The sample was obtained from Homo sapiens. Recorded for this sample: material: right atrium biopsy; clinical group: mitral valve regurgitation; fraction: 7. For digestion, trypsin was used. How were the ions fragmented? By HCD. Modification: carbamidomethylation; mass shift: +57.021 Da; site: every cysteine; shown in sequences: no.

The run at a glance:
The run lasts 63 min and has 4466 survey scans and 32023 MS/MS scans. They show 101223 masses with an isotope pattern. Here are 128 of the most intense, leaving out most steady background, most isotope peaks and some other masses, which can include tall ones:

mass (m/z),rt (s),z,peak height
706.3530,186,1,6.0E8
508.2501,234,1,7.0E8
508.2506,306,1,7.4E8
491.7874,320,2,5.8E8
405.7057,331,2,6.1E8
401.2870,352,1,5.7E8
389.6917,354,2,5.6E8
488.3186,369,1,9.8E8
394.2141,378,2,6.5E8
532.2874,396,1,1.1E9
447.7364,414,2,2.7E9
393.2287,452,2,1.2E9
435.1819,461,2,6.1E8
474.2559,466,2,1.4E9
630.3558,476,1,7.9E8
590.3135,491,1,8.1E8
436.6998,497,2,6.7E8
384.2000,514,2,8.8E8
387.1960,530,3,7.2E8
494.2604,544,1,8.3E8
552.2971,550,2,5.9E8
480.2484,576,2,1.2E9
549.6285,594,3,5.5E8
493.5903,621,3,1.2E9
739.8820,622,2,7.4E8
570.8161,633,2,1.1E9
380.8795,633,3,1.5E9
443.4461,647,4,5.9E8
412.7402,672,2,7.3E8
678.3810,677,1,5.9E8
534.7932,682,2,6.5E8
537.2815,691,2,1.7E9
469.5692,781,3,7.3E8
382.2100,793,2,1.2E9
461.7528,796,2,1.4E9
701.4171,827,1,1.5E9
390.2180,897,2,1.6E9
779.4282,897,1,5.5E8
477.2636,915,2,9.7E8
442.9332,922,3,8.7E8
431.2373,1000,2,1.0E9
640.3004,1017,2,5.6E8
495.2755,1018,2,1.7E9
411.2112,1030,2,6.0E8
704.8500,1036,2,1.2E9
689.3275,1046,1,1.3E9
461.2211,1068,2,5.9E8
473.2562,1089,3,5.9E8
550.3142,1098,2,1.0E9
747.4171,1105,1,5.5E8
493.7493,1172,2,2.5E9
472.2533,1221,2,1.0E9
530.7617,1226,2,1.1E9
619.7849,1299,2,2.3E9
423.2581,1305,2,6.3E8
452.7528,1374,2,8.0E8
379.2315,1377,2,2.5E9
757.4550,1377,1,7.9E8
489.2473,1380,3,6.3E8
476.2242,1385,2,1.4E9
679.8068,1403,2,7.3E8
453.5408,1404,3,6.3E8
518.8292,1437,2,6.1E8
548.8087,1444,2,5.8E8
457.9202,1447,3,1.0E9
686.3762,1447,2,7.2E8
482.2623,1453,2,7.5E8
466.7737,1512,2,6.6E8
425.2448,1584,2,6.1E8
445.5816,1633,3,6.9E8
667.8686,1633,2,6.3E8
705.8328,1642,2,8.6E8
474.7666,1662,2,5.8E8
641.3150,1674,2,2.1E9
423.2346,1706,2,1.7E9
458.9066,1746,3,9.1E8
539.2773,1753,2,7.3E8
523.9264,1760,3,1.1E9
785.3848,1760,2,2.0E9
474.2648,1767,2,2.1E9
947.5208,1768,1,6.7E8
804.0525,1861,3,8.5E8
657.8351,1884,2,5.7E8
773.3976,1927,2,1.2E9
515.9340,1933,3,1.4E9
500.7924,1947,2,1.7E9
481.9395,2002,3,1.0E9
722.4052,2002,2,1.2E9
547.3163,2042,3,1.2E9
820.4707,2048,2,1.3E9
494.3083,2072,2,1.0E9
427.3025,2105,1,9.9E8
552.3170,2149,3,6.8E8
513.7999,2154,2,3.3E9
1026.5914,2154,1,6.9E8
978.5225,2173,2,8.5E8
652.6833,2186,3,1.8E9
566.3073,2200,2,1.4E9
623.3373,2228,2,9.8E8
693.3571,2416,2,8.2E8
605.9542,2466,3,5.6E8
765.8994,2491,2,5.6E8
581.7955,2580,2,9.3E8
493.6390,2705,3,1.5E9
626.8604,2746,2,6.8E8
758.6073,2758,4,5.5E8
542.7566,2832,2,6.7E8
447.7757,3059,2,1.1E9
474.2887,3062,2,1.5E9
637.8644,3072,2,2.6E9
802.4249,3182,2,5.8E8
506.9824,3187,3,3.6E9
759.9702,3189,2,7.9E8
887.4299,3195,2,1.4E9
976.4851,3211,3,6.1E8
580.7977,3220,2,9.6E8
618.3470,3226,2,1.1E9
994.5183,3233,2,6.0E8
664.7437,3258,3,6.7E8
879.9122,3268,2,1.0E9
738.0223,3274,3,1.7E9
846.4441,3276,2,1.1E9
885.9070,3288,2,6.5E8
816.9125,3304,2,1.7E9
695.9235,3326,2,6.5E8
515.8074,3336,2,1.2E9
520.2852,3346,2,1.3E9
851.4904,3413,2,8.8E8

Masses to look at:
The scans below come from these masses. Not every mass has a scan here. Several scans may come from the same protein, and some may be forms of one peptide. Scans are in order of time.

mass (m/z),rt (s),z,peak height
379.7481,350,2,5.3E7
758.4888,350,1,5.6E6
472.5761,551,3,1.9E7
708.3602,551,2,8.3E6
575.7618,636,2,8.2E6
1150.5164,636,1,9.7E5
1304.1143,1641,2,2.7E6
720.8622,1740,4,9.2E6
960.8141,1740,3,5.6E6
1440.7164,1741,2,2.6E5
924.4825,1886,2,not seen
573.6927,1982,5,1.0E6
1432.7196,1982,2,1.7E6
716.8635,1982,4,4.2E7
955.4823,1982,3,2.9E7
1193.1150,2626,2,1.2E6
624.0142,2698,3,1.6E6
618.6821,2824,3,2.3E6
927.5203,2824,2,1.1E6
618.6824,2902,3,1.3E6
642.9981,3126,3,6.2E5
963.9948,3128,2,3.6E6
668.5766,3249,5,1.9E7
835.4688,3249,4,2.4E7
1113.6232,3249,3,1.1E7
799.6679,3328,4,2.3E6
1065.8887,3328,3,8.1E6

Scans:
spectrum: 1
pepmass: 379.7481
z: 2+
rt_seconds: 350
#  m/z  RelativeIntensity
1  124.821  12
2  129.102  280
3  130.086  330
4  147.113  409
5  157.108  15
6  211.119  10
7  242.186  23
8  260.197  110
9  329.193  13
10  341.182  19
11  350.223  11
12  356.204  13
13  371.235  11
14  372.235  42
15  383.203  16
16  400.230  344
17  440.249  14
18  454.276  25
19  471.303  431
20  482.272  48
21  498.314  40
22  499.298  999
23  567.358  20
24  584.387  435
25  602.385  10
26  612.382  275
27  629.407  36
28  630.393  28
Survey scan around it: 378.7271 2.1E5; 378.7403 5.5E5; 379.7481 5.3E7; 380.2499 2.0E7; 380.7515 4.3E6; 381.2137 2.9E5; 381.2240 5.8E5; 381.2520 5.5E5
Peptide candidates:
1. RATAVIK (confident, 99%)
Source protein: Titin (TTN, Q8WZ42)
Labelled peaks:
- y1, 147.11
- y2, 260.20
- y6, 602.39
- b3, 329.19
- b4, 400.23
- b5, 499.30
- b6, 612.38
- y1-H2O, 129.10
- y1-NH3, 130.09
- y2-H2O, 242.19
- b2-NH3, 211.12
- b4-NH3, 383.20
- b5-NH3, 482.27
- a4, 372.24
- a5, 471.30
- a6, 584.39
- parent-NH3²⁺, 371.24

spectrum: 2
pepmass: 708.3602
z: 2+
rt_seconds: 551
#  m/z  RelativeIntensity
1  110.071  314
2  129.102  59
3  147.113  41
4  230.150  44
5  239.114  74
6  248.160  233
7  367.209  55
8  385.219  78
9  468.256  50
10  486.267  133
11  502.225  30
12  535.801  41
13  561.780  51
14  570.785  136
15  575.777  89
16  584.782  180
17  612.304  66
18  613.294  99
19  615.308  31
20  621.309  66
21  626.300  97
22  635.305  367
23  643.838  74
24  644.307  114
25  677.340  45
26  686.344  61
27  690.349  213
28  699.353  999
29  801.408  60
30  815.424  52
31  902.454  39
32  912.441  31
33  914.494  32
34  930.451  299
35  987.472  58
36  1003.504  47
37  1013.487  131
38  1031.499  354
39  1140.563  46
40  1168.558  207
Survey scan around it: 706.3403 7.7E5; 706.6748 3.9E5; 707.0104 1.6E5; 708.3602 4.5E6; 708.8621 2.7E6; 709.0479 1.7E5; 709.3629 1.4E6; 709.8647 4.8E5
Peptide candidates:
1. ESERVTVETHTK (confident, 99%)
Source protein: Titin (TTN, Q8WZ42)
Labelled peaks:
- y1, 147.11
- y2, 248.16
- y3, 385.22
- y4, 486.27
- y5, 615.31
- y7, 815.42
- y8, 914.49
- y9²⁺, 535.80
- y11²⁺, 643.84
- b4, 502.23
- b7, 801.41
- b8, 930.45
- b9, 1031.50
- b10, 1168.56
- b10²⁺, 584.78
- b11²⁺, 635.31
- y1-H2O, 129.10
- y2-H2O, 230.15
- y3-H2O, 367.21
- y4-H2O, 468.26
- b8-H2O, 912.44
- b9-H2O, 1013.49
- b10-H2O²⁺, 575.78
- b11-H2O²⁺, 626.30
- a8, 902.45
- a9, 1003.50
- a10, 1140.56
- parent-H2O²⁺, 699.35
- int TH, 239.11
- immonium H, 110.07

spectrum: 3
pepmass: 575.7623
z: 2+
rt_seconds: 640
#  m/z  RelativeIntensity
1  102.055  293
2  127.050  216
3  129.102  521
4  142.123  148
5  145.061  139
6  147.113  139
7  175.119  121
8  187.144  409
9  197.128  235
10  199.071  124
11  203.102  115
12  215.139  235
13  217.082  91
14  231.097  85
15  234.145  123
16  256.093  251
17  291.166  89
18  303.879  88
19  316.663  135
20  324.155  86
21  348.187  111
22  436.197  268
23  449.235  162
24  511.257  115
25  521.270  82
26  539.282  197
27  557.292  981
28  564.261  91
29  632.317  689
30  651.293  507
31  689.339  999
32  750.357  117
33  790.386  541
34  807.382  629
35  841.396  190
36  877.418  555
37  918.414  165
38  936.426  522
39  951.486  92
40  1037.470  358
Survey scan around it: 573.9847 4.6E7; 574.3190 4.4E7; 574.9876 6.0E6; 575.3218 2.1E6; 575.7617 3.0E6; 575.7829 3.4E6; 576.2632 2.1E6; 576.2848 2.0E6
Peptide candidates:
1. GSESTGPVTCR (confident, 99%)
Source protein: Titin (TTN, Q8WZ42)
Labelled peaks:
- y1, 175.12
- y3, 436.20
- y5, 632.32
- y5²⁺, 316.66
- y6, 689.34
- y7, 790.39
- y8, 877.42
- b2, 145.06
- b2-H2O, 127.05
- b3-H2O, 256.09
- immonium E, 102.06

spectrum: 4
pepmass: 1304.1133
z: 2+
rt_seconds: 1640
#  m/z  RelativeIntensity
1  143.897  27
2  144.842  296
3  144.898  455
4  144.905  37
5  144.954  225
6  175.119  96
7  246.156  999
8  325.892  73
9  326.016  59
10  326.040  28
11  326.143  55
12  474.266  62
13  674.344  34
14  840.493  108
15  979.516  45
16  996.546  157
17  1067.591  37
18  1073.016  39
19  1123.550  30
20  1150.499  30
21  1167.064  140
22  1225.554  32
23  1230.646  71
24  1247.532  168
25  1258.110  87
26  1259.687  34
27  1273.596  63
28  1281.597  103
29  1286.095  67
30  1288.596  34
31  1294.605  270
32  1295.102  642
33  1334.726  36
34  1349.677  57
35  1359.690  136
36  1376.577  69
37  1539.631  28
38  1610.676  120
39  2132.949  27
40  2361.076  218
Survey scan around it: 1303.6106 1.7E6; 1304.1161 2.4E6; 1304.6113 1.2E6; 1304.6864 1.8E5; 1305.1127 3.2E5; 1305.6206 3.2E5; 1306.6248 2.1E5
Peptide candidates:
1. GSESTGPVTCRDEYAPPKAELDAR picked at isotope +1 (fairly confident, 90%)
Source protein: Titin (TTN, Q8WZ42)
Labelled peaks:
- y1, 175.12
- y2, 246.16
- y4, 474.27
- y6, 674.34
- y9, 996.55
- y10, 1067.59
- y11, 1230.65
- y12, 1359.69
- y19²⁺, 1073.02
- y20²⁺, 1123.55
- y21²⁺, 1167.06
- b12, 1247.53
- b13, 1376.58
- b14, 1539.63
- b15, 1610.68
- b20, 2132.95
- b22, 2361.08
- y9-NH3, 979.52
- parent-H2O²⁺, 1294.61
- parent-NH3²⁺, 1295.10

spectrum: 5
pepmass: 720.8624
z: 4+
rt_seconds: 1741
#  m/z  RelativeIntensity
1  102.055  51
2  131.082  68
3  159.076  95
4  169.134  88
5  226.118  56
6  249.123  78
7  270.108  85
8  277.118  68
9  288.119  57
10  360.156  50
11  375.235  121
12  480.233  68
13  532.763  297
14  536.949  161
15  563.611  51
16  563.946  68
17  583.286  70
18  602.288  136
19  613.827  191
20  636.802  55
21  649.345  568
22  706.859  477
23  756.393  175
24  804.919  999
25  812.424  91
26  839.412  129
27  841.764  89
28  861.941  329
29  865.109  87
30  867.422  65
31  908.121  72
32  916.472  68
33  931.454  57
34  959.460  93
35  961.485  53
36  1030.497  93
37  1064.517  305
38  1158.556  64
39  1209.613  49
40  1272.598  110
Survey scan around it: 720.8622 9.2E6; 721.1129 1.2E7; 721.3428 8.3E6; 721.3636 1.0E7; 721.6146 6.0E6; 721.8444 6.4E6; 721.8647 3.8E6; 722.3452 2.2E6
Peptide candidates:
1. ASEASRPIM[+15.9949]AQNPVDAPGRPEVTDVTR (confident, 99%)
Source protein: Titin (TTN, Q8WZ42)
Labelled peaks:
- y3, 375.24
- y8, 916.47
- y11²⁺, 613.83
- y12²⁺, 649.35
- y13²⁺, 706.86
- y14²⁺, 756.39
- y15²⁺, 804.92
- y15³⁺, 536.95
- y16²⁺, 861.94
- y18²⁺, 961.49
- y24³⁺, 865.11
- y25³⁺, 908.12
- b2, 159.08
- b3, 288.12
- b6, 602.29
- b8, 812.42
- b9, 959.46
- b9²⁺, 480.23
- b10, 1030.50
- b11, 1158.56
- b12, 1272.60
- b12²⁺, 636.80
- y11-NH3, 1209.61
- b3-H2O, 270.11
- b17-H2O²⁺, 867.42
- a2, 131.08
- int APG, 226.12
- immonium E, 102.06

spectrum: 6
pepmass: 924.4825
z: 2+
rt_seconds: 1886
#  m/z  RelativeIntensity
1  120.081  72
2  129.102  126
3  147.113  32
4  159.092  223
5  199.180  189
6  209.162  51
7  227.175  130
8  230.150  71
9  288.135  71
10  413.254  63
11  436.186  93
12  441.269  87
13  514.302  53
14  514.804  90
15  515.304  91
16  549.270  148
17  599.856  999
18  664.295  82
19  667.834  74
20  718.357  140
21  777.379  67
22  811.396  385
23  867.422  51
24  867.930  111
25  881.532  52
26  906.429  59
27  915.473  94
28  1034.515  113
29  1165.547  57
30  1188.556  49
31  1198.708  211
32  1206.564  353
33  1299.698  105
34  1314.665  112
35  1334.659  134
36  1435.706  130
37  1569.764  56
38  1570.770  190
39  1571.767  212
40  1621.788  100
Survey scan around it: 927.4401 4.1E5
Peptide candidates:
1. IIWTKGDKELDLCEK (confident, 99%)
Source protein: Titin (TTN, Q8WZ42)
Labelled peaks:
- y1, 147.11
- y3, 436.19
- y4, 549.27
- y5, 664.30
- y6, 777.38
- y7, 906.43
- y8, 1034.52
- y10, 1206.56
- y11, 1334.66
- y11²⁺, 667.83
- y12, 1435.71
- y12²⁺, 718.36
- y13, 1621.79
- y13²⁺, 811.40
- b2, 227.18
- b3, 413.25
- b4, 514.30
- b11, 1299.70
- y1-H2O, 129.10
- y10-H2O, 1188.56
- b2-H2O, 209.16
- a2, 199.18
- parent-H2O²⁺, 915.47
- int TK, 230.15
- int WT, 288.14
- immonium W, 159.09

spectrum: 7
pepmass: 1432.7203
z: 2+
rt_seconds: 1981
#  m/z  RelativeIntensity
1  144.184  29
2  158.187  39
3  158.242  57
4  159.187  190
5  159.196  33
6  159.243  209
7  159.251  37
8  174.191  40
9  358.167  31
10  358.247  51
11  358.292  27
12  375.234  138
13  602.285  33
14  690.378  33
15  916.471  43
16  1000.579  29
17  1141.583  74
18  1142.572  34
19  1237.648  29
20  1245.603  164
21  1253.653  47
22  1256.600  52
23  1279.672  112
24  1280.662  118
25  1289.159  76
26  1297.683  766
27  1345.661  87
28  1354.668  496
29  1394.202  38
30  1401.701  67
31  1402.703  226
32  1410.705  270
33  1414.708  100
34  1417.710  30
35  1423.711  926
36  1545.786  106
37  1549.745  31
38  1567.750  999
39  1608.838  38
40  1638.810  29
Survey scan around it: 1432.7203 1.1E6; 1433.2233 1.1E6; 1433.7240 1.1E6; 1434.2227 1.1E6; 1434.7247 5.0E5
Against scan 5, the neutral mass is about 15.99 Da lighter. Recurring here: that scan's b6, y3 and y8. Moved by the same mass: that scan's b11 to 1142.57, b12 to 1256.60.
Peptide candidates:
1. ASEASRPIMAQNPVDAPGRPEVTDVTR (fairly confident, 90%)
Source protein: Titin (TTN, Q8WZ42)
Labelled peaks:
- y3, 375.23
- y6, 690.38
- y8, 916.47
- y12, 1297.68
- y15, 1608.84
- y23²⁺, 1253.65
- y24²⁺, 1289.16
- b6, 602.29
- b11, 1142.57
- b12, 1256.60
- b15, 1567.75
- b24²⁺, 1245.60
- b26²⁺, 1345.66
- y12-H2O, 1279.67
- y12-NH3, 1280.66
- b15-H2O, 1549.75
- parent-H2O²⁺, 1423.71

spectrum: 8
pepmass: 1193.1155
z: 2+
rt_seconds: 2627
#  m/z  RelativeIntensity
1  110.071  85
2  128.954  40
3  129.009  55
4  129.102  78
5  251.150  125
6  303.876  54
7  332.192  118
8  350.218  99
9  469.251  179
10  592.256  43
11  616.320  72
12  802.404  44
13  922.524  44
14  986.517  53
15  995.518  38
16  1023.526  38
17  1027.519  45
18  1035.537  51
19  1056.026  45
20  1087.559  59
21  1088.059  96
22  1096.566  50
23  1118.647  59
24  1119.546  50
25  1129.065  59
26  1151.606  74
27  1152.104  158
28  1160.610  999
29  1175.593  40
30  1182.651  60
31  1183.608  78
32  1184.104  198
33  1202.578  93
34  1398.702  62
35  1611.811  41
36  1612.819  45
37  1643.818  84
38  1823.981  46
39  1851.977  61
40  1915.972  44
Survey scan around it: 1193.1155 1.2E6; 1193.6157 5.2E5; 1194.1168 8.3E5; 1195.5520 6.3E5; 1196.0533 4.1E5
Peptide candidates:
1. LHVM[+15.9949]YIGRPVPAMTWFHGQK picked at isotope +1 (confident, 99%)
Source protein: Titin (TTN, Q8WZ42)
Labelled peaks:
- y3, 332.19
- y4, 469.25
- y5, 616.32
- y6, 802.40
- y10, 1202.58
- y12, 1398.70
- y14, 1611.81
- b2, 251.15
- b3, 350.22
- b8, 986.52
- b10, 1182.65
- b16, 1915.97
- b19²⁺, 1119.55
- y1-H2O, 129.10
- b8-CH4SO, 922.52
- b10-CH4SO, 1118.65
- b16-CH4SO, 1851.98
- parent-CH4SO²⁺, 1160.61
- parent-H2O²⁺, 1183.61
- parent-NH3²⁺, 1184.10
- immonium H, 110.07
- y14 13C, 1612.82

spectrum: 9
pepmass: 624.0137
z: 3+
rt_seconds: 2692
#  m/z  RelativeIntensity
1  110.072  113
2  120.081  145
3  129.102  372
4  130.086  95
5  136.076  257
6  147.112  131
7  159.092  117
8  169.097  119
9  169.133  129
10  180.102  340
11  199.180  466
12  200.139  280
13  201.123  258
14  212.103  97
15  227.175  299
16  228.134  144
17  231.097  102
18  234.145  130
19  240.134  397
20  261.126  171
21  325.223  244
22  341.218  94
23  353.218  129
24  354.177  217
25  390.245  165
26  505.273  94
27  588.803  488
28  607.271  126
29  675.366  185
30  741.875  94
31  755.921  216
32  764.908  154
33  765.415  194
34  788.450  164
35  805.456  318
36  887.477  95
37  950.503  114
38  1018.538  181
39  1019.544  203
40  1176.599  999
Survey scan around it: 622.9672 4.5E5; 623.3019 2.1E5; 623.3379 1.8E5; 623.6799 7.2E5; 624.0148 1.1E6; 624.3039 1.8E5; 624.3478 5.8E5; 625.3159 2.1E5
Peptide candidates:
1. LM[+15.9949]VSVSGRPPPVITWSK (fairly confident, 90%)
Source protein: Titin (TTN, Q8WZ42)
Labelled peaks:
- y1, 147.11
- y2, 234.15
- y14²⁺, 755.92
- y15²⁺, 805.46
- b2, 261.13
- y1-H2O, 129.10
- y1-NH3, 130.09
- immonium W, 159.09
Probably co-isolated: ILNPAAIPEGQFIDSRK/3 at m/z 623.68, with b2 227.18, b3 341.22, y3 390.25, y4 505.27, y8 950.50, y10 1176.60

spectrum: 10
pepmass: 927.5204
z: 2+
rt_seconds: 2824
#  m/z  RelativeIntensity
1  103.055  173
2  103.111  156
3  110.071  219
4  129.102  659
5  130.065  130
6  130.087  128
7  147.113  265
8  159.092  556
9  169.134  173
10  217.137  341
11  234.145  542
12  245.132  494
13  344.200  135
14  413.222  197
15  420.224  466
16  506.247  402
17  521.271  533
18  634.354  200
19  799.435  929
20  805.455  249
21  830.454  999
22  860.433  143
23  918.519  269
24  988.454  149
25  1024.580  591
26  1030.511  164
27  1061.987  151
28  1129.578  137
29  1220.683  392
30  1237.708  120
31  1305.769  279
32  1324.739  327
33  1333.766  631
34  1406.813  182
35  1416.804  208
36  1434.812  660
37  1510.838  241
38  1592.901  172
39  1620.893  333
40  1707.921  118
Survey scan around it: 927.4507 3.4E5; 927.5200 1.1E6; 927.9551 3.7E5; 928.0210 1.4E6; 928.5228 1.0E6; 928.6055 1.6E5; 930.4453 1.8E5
Against scan 9, the neutral mass is about 15.99 Da lighter. The peaks in common include that scan's y1, y2 and y15²⁺. Shifted by that mass: scan 9's b2 to 245.13.
Peptide candidates:
1. LMVSVSGRPPPVITWSK (confident, 99%)
Source protein: Titin (TTN, Q8WZ42)
Labelled peaks:
- y1, 147.11
- y2, 234.15
- y3, 420.22
- y4, 521.27
- y5, 634.35
- y11, 1237.71
- y12, 1324.74
- y14, 1510.84
- y15²⁺, 805.46
- b2, 245.13
- b3, 344.20
- b8, 830.45
- b12, 1220.68
- b13, 1333.77
- b14, 1434.81
- b15, 1620.89
- b16, 1707.92
- y1-H2O, 129.10
- y1-NH3, 130.09
- b4-H2O, 413.22
- b14-H2O, 1416.80
- a2, 217.14
- a13, 1305.77
- a14, 1406.81
- a15, 1592.90
- parent-H2O²⁺, 918.52
- immonium W, 159.09

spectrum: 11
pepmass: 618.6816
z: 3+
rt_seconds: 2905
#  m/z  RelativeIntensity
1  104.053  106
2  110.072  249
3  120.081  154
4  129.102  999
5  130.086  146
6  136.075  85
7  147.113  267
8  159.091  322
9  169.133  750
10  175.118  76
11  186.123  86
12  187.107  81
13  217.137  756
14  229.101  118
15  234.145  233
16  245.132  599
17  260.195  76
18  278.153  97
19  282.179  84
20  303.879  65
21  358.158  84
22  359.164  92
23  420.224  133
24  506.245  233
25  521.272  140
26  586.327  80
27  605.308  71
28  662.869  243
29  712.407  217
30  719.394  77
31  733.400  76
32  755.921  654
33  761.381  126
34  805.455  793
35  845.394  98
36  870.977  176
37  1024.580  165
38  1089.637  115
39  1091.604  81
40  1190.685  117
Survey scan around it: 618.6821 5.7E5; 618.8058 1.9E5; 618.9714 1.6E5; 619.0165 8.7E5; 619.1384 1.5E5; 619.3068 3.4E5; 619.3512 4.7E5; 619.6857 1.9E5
The same neutral mass as scan 10, at another charge. Shared peaks include that scan's b2, y1, y2, y3, y4 and y15²⁺.
Peptide candidates:
1. LMVSVSGRPPPVITWSK (confident, 99%)
Source protein: Titin (TTN, Q8WZ42)
Labelled peaks:
- y1, 147.11
- y2, 234.15
- y3, 420.22
- y4, 521.27
- y12²⁺, 662.87
- y13²⁺, 712.41
- y14²⁺, 755.92
- y15²⁺, 805.46
- y16²⁺, 870.98
- b2, 245.13
- y1-H2O, 129.10
- y1-NH3, 130.09
- a2, 217.14
- int VS, 187.11
- immonium M, 104.05
- immonium W, 159.09

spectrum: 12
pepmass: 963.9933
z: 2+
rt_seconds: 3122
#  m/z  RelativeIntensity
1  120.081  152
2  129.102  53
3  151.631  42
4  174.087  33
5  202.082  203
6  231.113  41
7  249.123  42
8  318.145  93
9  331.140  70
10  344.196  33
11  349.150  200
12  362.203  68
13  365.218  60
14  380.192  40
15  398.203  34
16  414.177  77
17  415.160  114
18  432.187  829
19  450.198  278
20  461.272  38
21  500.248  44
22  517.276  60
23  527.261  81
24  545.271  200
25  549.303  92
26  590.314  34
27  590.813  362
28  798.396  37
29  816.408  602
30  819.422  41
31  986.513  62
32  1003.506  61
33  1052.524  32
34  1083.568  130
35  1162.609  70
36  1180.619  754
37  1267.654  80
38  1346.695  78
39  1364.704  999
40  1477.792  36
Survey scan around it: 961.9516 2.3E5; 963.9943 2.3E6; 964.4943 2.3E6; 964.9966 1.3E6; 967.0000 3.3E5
Peptide candidates:
1. NSFTIPSPPGIPEEVGTGK (confident, 99%)
Source protein: Titin (TTN, Q8WZ42)
Labelled peaks:
- y4, 362.20
- y5, 461.27
- y6, 590.31
- y8, 816.41
- y10, 986.51
- y11, 1083.57
- y12, 1180.62
- y12²⁺, 590.81
- y13, 1267.65
- y14, 1364.70
- y15, 1477.79
- b2, 202.08
- b3, 349.15
- b4, 450.20
- y1-H2O, 129.10
- y4-H2O, 344.20
- y8-H2O, 798.40
- y12-H2O, 1162.61
- y14-H2O, 1346.70
- b3-H2O, 331.14
- b4-H2O, 432.19
- b5-H2O, 545.27
- a2, 174.09
- int FT-H2O, 231.11
- int FT, 249.12
- int PPGI, 365.22
- int PSPPGI, 549.30
- immonium F, 120.08

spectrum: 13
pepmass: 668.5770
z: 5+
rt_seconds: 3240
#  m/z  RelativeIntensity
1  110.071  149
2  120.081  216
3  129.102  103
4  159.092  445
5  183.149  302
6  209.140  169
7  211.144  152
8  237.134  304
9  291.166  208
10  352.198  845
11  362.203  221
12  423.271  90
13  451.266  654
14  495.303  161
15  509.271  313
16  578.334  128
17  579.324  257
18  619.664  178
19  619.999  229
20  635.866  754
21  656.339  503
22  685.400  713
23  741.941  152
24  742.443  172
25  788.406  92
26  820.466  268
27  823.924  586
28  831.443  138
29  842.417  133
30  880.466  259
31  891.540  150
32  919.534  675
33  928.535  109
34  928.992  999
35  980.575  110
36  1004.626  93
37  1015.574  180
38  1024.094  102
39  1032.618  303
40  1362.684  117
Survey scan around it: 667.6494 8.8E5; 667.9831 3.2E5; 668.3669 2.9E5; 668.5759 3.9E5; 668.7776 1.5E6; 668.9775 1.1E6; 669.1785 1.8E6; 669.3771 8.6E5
Peptide candidates:
1. TIHVPAGRPVELVIPIAGRPPPAASWFFAGSK (fairly confident, 90%)
Source protein: Titin (TTN, Q8WZ42)
Labelled peaks:
- y3, 291.17
- y4, 362.20
- y5, 509.27
- y6, 656.34
- y7, 842.42
- y13, 1362.68
- y15²⁺, 788.41
- y16²⁺, 823.92
- y17²⁺, 880.47
- y18²⁺, 928.99
- y18³⁺, 619.66
- b3, 352.20
- b4, 451.27
- b11²⁺, 579.32
- b12²⁺, 635.87
- b13²⁺, 685.40
- b14²⁺, 741.94
- y1-H2O, 129.10
- b19-NH3²⁺, 980.58
- a4, 423.27
- int IP-CO, 183.15
- int HV-CO, 209.14
- int IP, 211.14
- int HV, 237.13
- int PIAGR, 495.30
- immonium H, 110.07
- immonium F, 120.08
- immonium W, 159.09
- y18³⁺ 13C, 620.00
- b14²⁺ 13C, 742.44

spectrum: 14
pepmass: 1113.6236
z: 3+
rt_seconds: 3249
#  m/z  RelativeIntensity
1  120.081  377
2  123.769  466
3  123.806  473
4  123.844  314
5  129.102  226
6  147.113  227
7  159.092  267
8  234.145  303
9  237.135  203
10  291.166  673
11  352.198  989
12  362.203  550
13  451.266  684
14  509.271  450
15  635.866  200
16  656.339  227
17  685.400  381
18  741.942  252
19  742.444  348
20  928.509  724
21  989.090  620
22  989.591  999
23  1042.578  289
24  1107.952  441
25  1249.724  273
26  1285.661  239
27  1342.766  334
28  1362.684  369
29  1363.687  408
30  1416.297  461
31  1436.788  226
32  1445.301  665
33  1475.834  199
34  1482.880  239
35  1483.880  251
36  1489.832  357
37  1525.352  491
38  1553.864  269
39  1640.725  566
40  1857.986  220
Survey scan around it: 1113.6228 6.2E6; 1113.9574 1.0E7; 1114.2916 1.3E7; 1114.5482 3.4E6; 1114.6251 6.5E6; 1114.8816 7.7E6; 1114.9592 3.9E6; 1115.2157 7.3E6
Same neutral mass as scan 13, at another charge and at about the same time. Shared peaks include that scan's b12²⁺, b13²⁺, b14²⁺, y3, y4, y5, y6 and y13.
Peptide candidates:
1. TIHVPAGRPVELVIPIAGRPPPAASWFFAGSK (fairly confident, 90%)
Source protein: Titin (TTN, Q8WZ42)
Labelled peaks:
- y1, 147.11
- y2, 234.15
- y3, 291.17
- y4, 362.20
- y5, 509.27
- y6, 656.34
- y13, 1362.68
- b3, 352.20
- b4, 451.27
- b12²⁺, 635.87
- b13²⁺, 685.40
- b14, 1482.88
- b14²⁺, 741.94
- b19²⁺, 989.09
- y1-H2O, 129.10
- y30-H2O²⁺, 1553.86
- parent-NH3³⁺, 1107.95
- int HV, 237.14
- immonium F, 120.08
- immonium W, 159.09
- b14²⁺ 13C, 742.44
- b19²⁺ 13C, 989.59
- y13 13C, 1363.69
- b14 13C, 1483.88

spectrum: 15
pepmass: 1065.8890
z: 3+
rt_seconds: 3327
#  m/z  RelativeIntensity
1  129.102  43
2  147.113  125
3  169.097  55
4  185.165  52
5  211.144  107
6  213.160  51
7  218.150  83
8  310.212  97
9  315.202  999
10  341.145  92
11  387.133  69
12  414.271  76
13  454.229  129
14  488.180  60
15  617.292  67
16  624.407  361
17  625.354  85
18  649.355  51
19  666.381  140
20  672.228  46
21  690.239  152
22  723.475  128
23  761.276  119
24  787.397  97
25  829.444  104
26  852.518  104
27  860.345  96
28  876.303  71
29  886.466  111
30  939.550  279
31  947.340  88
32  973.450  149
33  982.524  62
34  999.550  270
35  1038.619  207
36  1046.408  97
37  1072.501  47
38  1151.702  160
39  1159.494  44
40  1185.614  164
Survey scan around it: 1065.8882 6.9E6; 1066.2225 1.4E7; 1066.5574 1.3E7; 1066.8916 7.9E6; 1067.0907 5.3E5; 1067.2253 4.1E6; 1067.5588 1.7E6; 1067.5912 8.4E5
Peptide candidates:
1. VLPENIYGIGEPCETSDAVLVSEVPLVPAK (confident, 99%)
Source protein: Titin (TTN, Q8WZ42)
Labelled peaks:
- y1, 147.11
- y2, 218.15
- y3, 315.20
- y4, 414.27
- y6, 624.41
- y7, 723.48
- y8, 852.52
- y9, 939.55
- y10, 1038.62
- y11, 1151.70
- b2, 213.16
- b3, 310.21
- b6, 666.38
- b7, 829.44
- b8, 886.47
- b9, 999.55
- b11, 1185.61
- y1-H2O, 129.10
- b6-NH3, 649.36
- b9-NH3, 982.52
- a2, 185.17
- int PA, 169.10
- int LP, 211.14
- int PEN, 341.15
- int EPC, 387.13
- int LPEN, 454.23
- int PCET, 488.18
- int PENIY, 617.29
- int PCETSD, 690.24

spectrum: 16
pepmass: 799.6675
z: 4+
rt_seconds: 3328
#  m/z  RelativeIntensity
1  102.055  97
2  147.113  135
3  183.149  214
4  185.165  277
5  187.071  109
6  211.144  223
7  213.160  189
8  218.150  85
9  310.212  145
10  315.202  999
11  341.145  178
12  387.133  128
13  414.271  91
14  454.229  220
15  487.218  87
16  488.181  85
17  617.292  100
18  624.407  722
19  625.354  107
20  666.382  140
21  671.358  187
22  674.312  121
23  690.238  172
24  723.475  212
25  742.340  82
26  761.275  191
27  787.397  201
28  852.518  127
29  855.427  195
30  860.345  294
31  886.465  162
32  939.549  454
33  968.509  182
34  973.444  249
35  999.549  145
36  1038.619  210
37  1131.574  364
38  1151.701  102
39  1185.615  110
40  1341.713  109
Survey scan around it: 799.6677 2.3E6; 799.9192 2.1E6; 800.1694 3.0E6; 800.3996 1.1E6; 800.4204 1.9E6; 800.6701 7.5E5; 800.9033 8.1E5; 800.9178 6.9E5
The same neutral mass as scan 15, in a different charge state and at about the same time. Shared peaks include scan 15's y3, y4, y6, y7, y8, y9, y10 and y11.
Peptide candidates:
1. VLPENIYGIGEPCETSDAVLVSEVPLVPAK (confident, 99%)
Source protein: Titin (TTN, Q8WZ42)
Labelled peaks:
- y1, 147.11
- y2, 218.15
- y3, 315.20
- y4, 414.27
- y6, 624.41
- y7, 723.48
- y8, 852.52
- y9, 939.55
- y10, 1038.62
- y11, 1151.70
- b2, 213.16
- b3, 310.21
- b6, 666.38
- b8, 886.47
- b9, 999.55
- b11, 1185.62
- a2, 185.17
- int LP-CO, 183.15
- int GE, 187.07
- int LP, 211.14
- int PEN, 341.15
- int EPC, 387.13
- int LPEN, 454.23
- int PCET, 488.18
- int PENIY, 617.29
- int PENIYG, 674.31
- int PCETSD, 690.24
- immonium E, 102.06

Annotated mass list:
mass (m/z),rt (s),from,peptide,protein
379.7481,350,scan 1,RATAVIK,TTN
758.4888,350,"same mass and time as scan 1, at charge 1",RATAVIK,TTN
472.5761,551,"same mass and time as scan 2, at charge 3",ESERVTVETHTK,TTN
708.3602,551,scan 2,ESERVTVETHTK,TTN
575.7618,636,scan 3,GSESTGPVTCR,TTN
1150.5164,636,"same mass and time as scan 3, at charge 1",GSESTGPVTCR,TTN
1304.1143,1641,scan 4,GSESTGPVTCRDEYAPPKAELDAR picked at isotope +1,TTN
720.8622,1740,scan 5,ASEASRPIM[+15.9949]AQNPVDAPGRPEVTDVTR,TTN
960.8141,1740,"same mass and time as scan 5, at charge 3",ASEASRPIM[+15.9949]AQNPVDAPGRPEVTDVTR,TTN
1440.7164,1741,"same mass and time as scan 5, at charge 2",ASEASRPIM[+15.9949]AQNPVDAPGRPEVTDVTR,TTN
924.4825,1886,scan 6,IIWTKGDKELDLCEK,TTN
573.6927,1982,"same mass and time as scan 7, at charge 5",ASEASRPIMAQNPVDAPGRPEVTDVTR,TTN
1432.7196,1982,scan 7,ASEASRPIMAQNPVDAPGRPEVTDVTR,TTN
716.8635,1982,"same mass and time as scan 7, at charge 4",ASEASRPIMAQNPVDAPGRPEVTDVTR,TTN
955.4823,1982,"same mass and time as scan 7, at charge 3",ASEASRPIMAQNPVDAPGRPEVTDVTR,TTN
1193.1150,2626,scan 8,LHVM[+15.9949]YIGRPVPAMTWFHGQK picked at isotope +1,TTN
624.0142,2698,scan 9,LM[+15.9949]VSVSGRPPPVITWSK,TTN
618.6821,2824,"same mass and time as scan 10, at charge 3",LMVSVSGRPPPVITWSK,TTN
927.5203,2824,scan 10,LMVSVSGRPPPVITWSK,TTN
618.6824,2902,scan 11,LMVSVSGRPPPVITWSK,TTN
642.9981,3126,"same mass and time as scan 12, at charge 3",NSFTIPSPPGIPEEVGTGK,TTN
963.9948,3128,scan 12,NSFTIPSPPGIPEEVGTGK,TTN
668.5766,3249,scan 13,TIHVPAGRPVELVIPIAGRPPPAASWFFAGSK,TTN
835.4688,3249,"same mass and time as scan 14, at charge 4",TIHVPAGRPVELVIPIAGRPPPAASWFFAGSK,TTN
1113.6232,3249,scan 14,TIHVPAGRPVELVIPIAGRPPPAASWFFAGSK,TTN
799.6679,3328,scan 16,VLPENIYGIGEPCETSDAVLVSEVPLVPAK,TTN
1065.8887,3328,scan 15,VLPENIYGIGEPCETSDAVLVSEVPLVPAK,TTN

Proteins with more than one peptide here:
- Scans 1, 2, 3, 4, 5, 6, 7, 8, 9, 10, 11, 12, 13, 14, 15 and 16: 11 peptides of Titin (TTN, Q8WZ42). These scans cover residues 29853-29879, 29955-29978, 30006-30020, 30029-30035, 30162-30180, 30393-30409, 30538-30567, 30674-30705, 30708-30719 and 31575-31594 of its 34350 residues.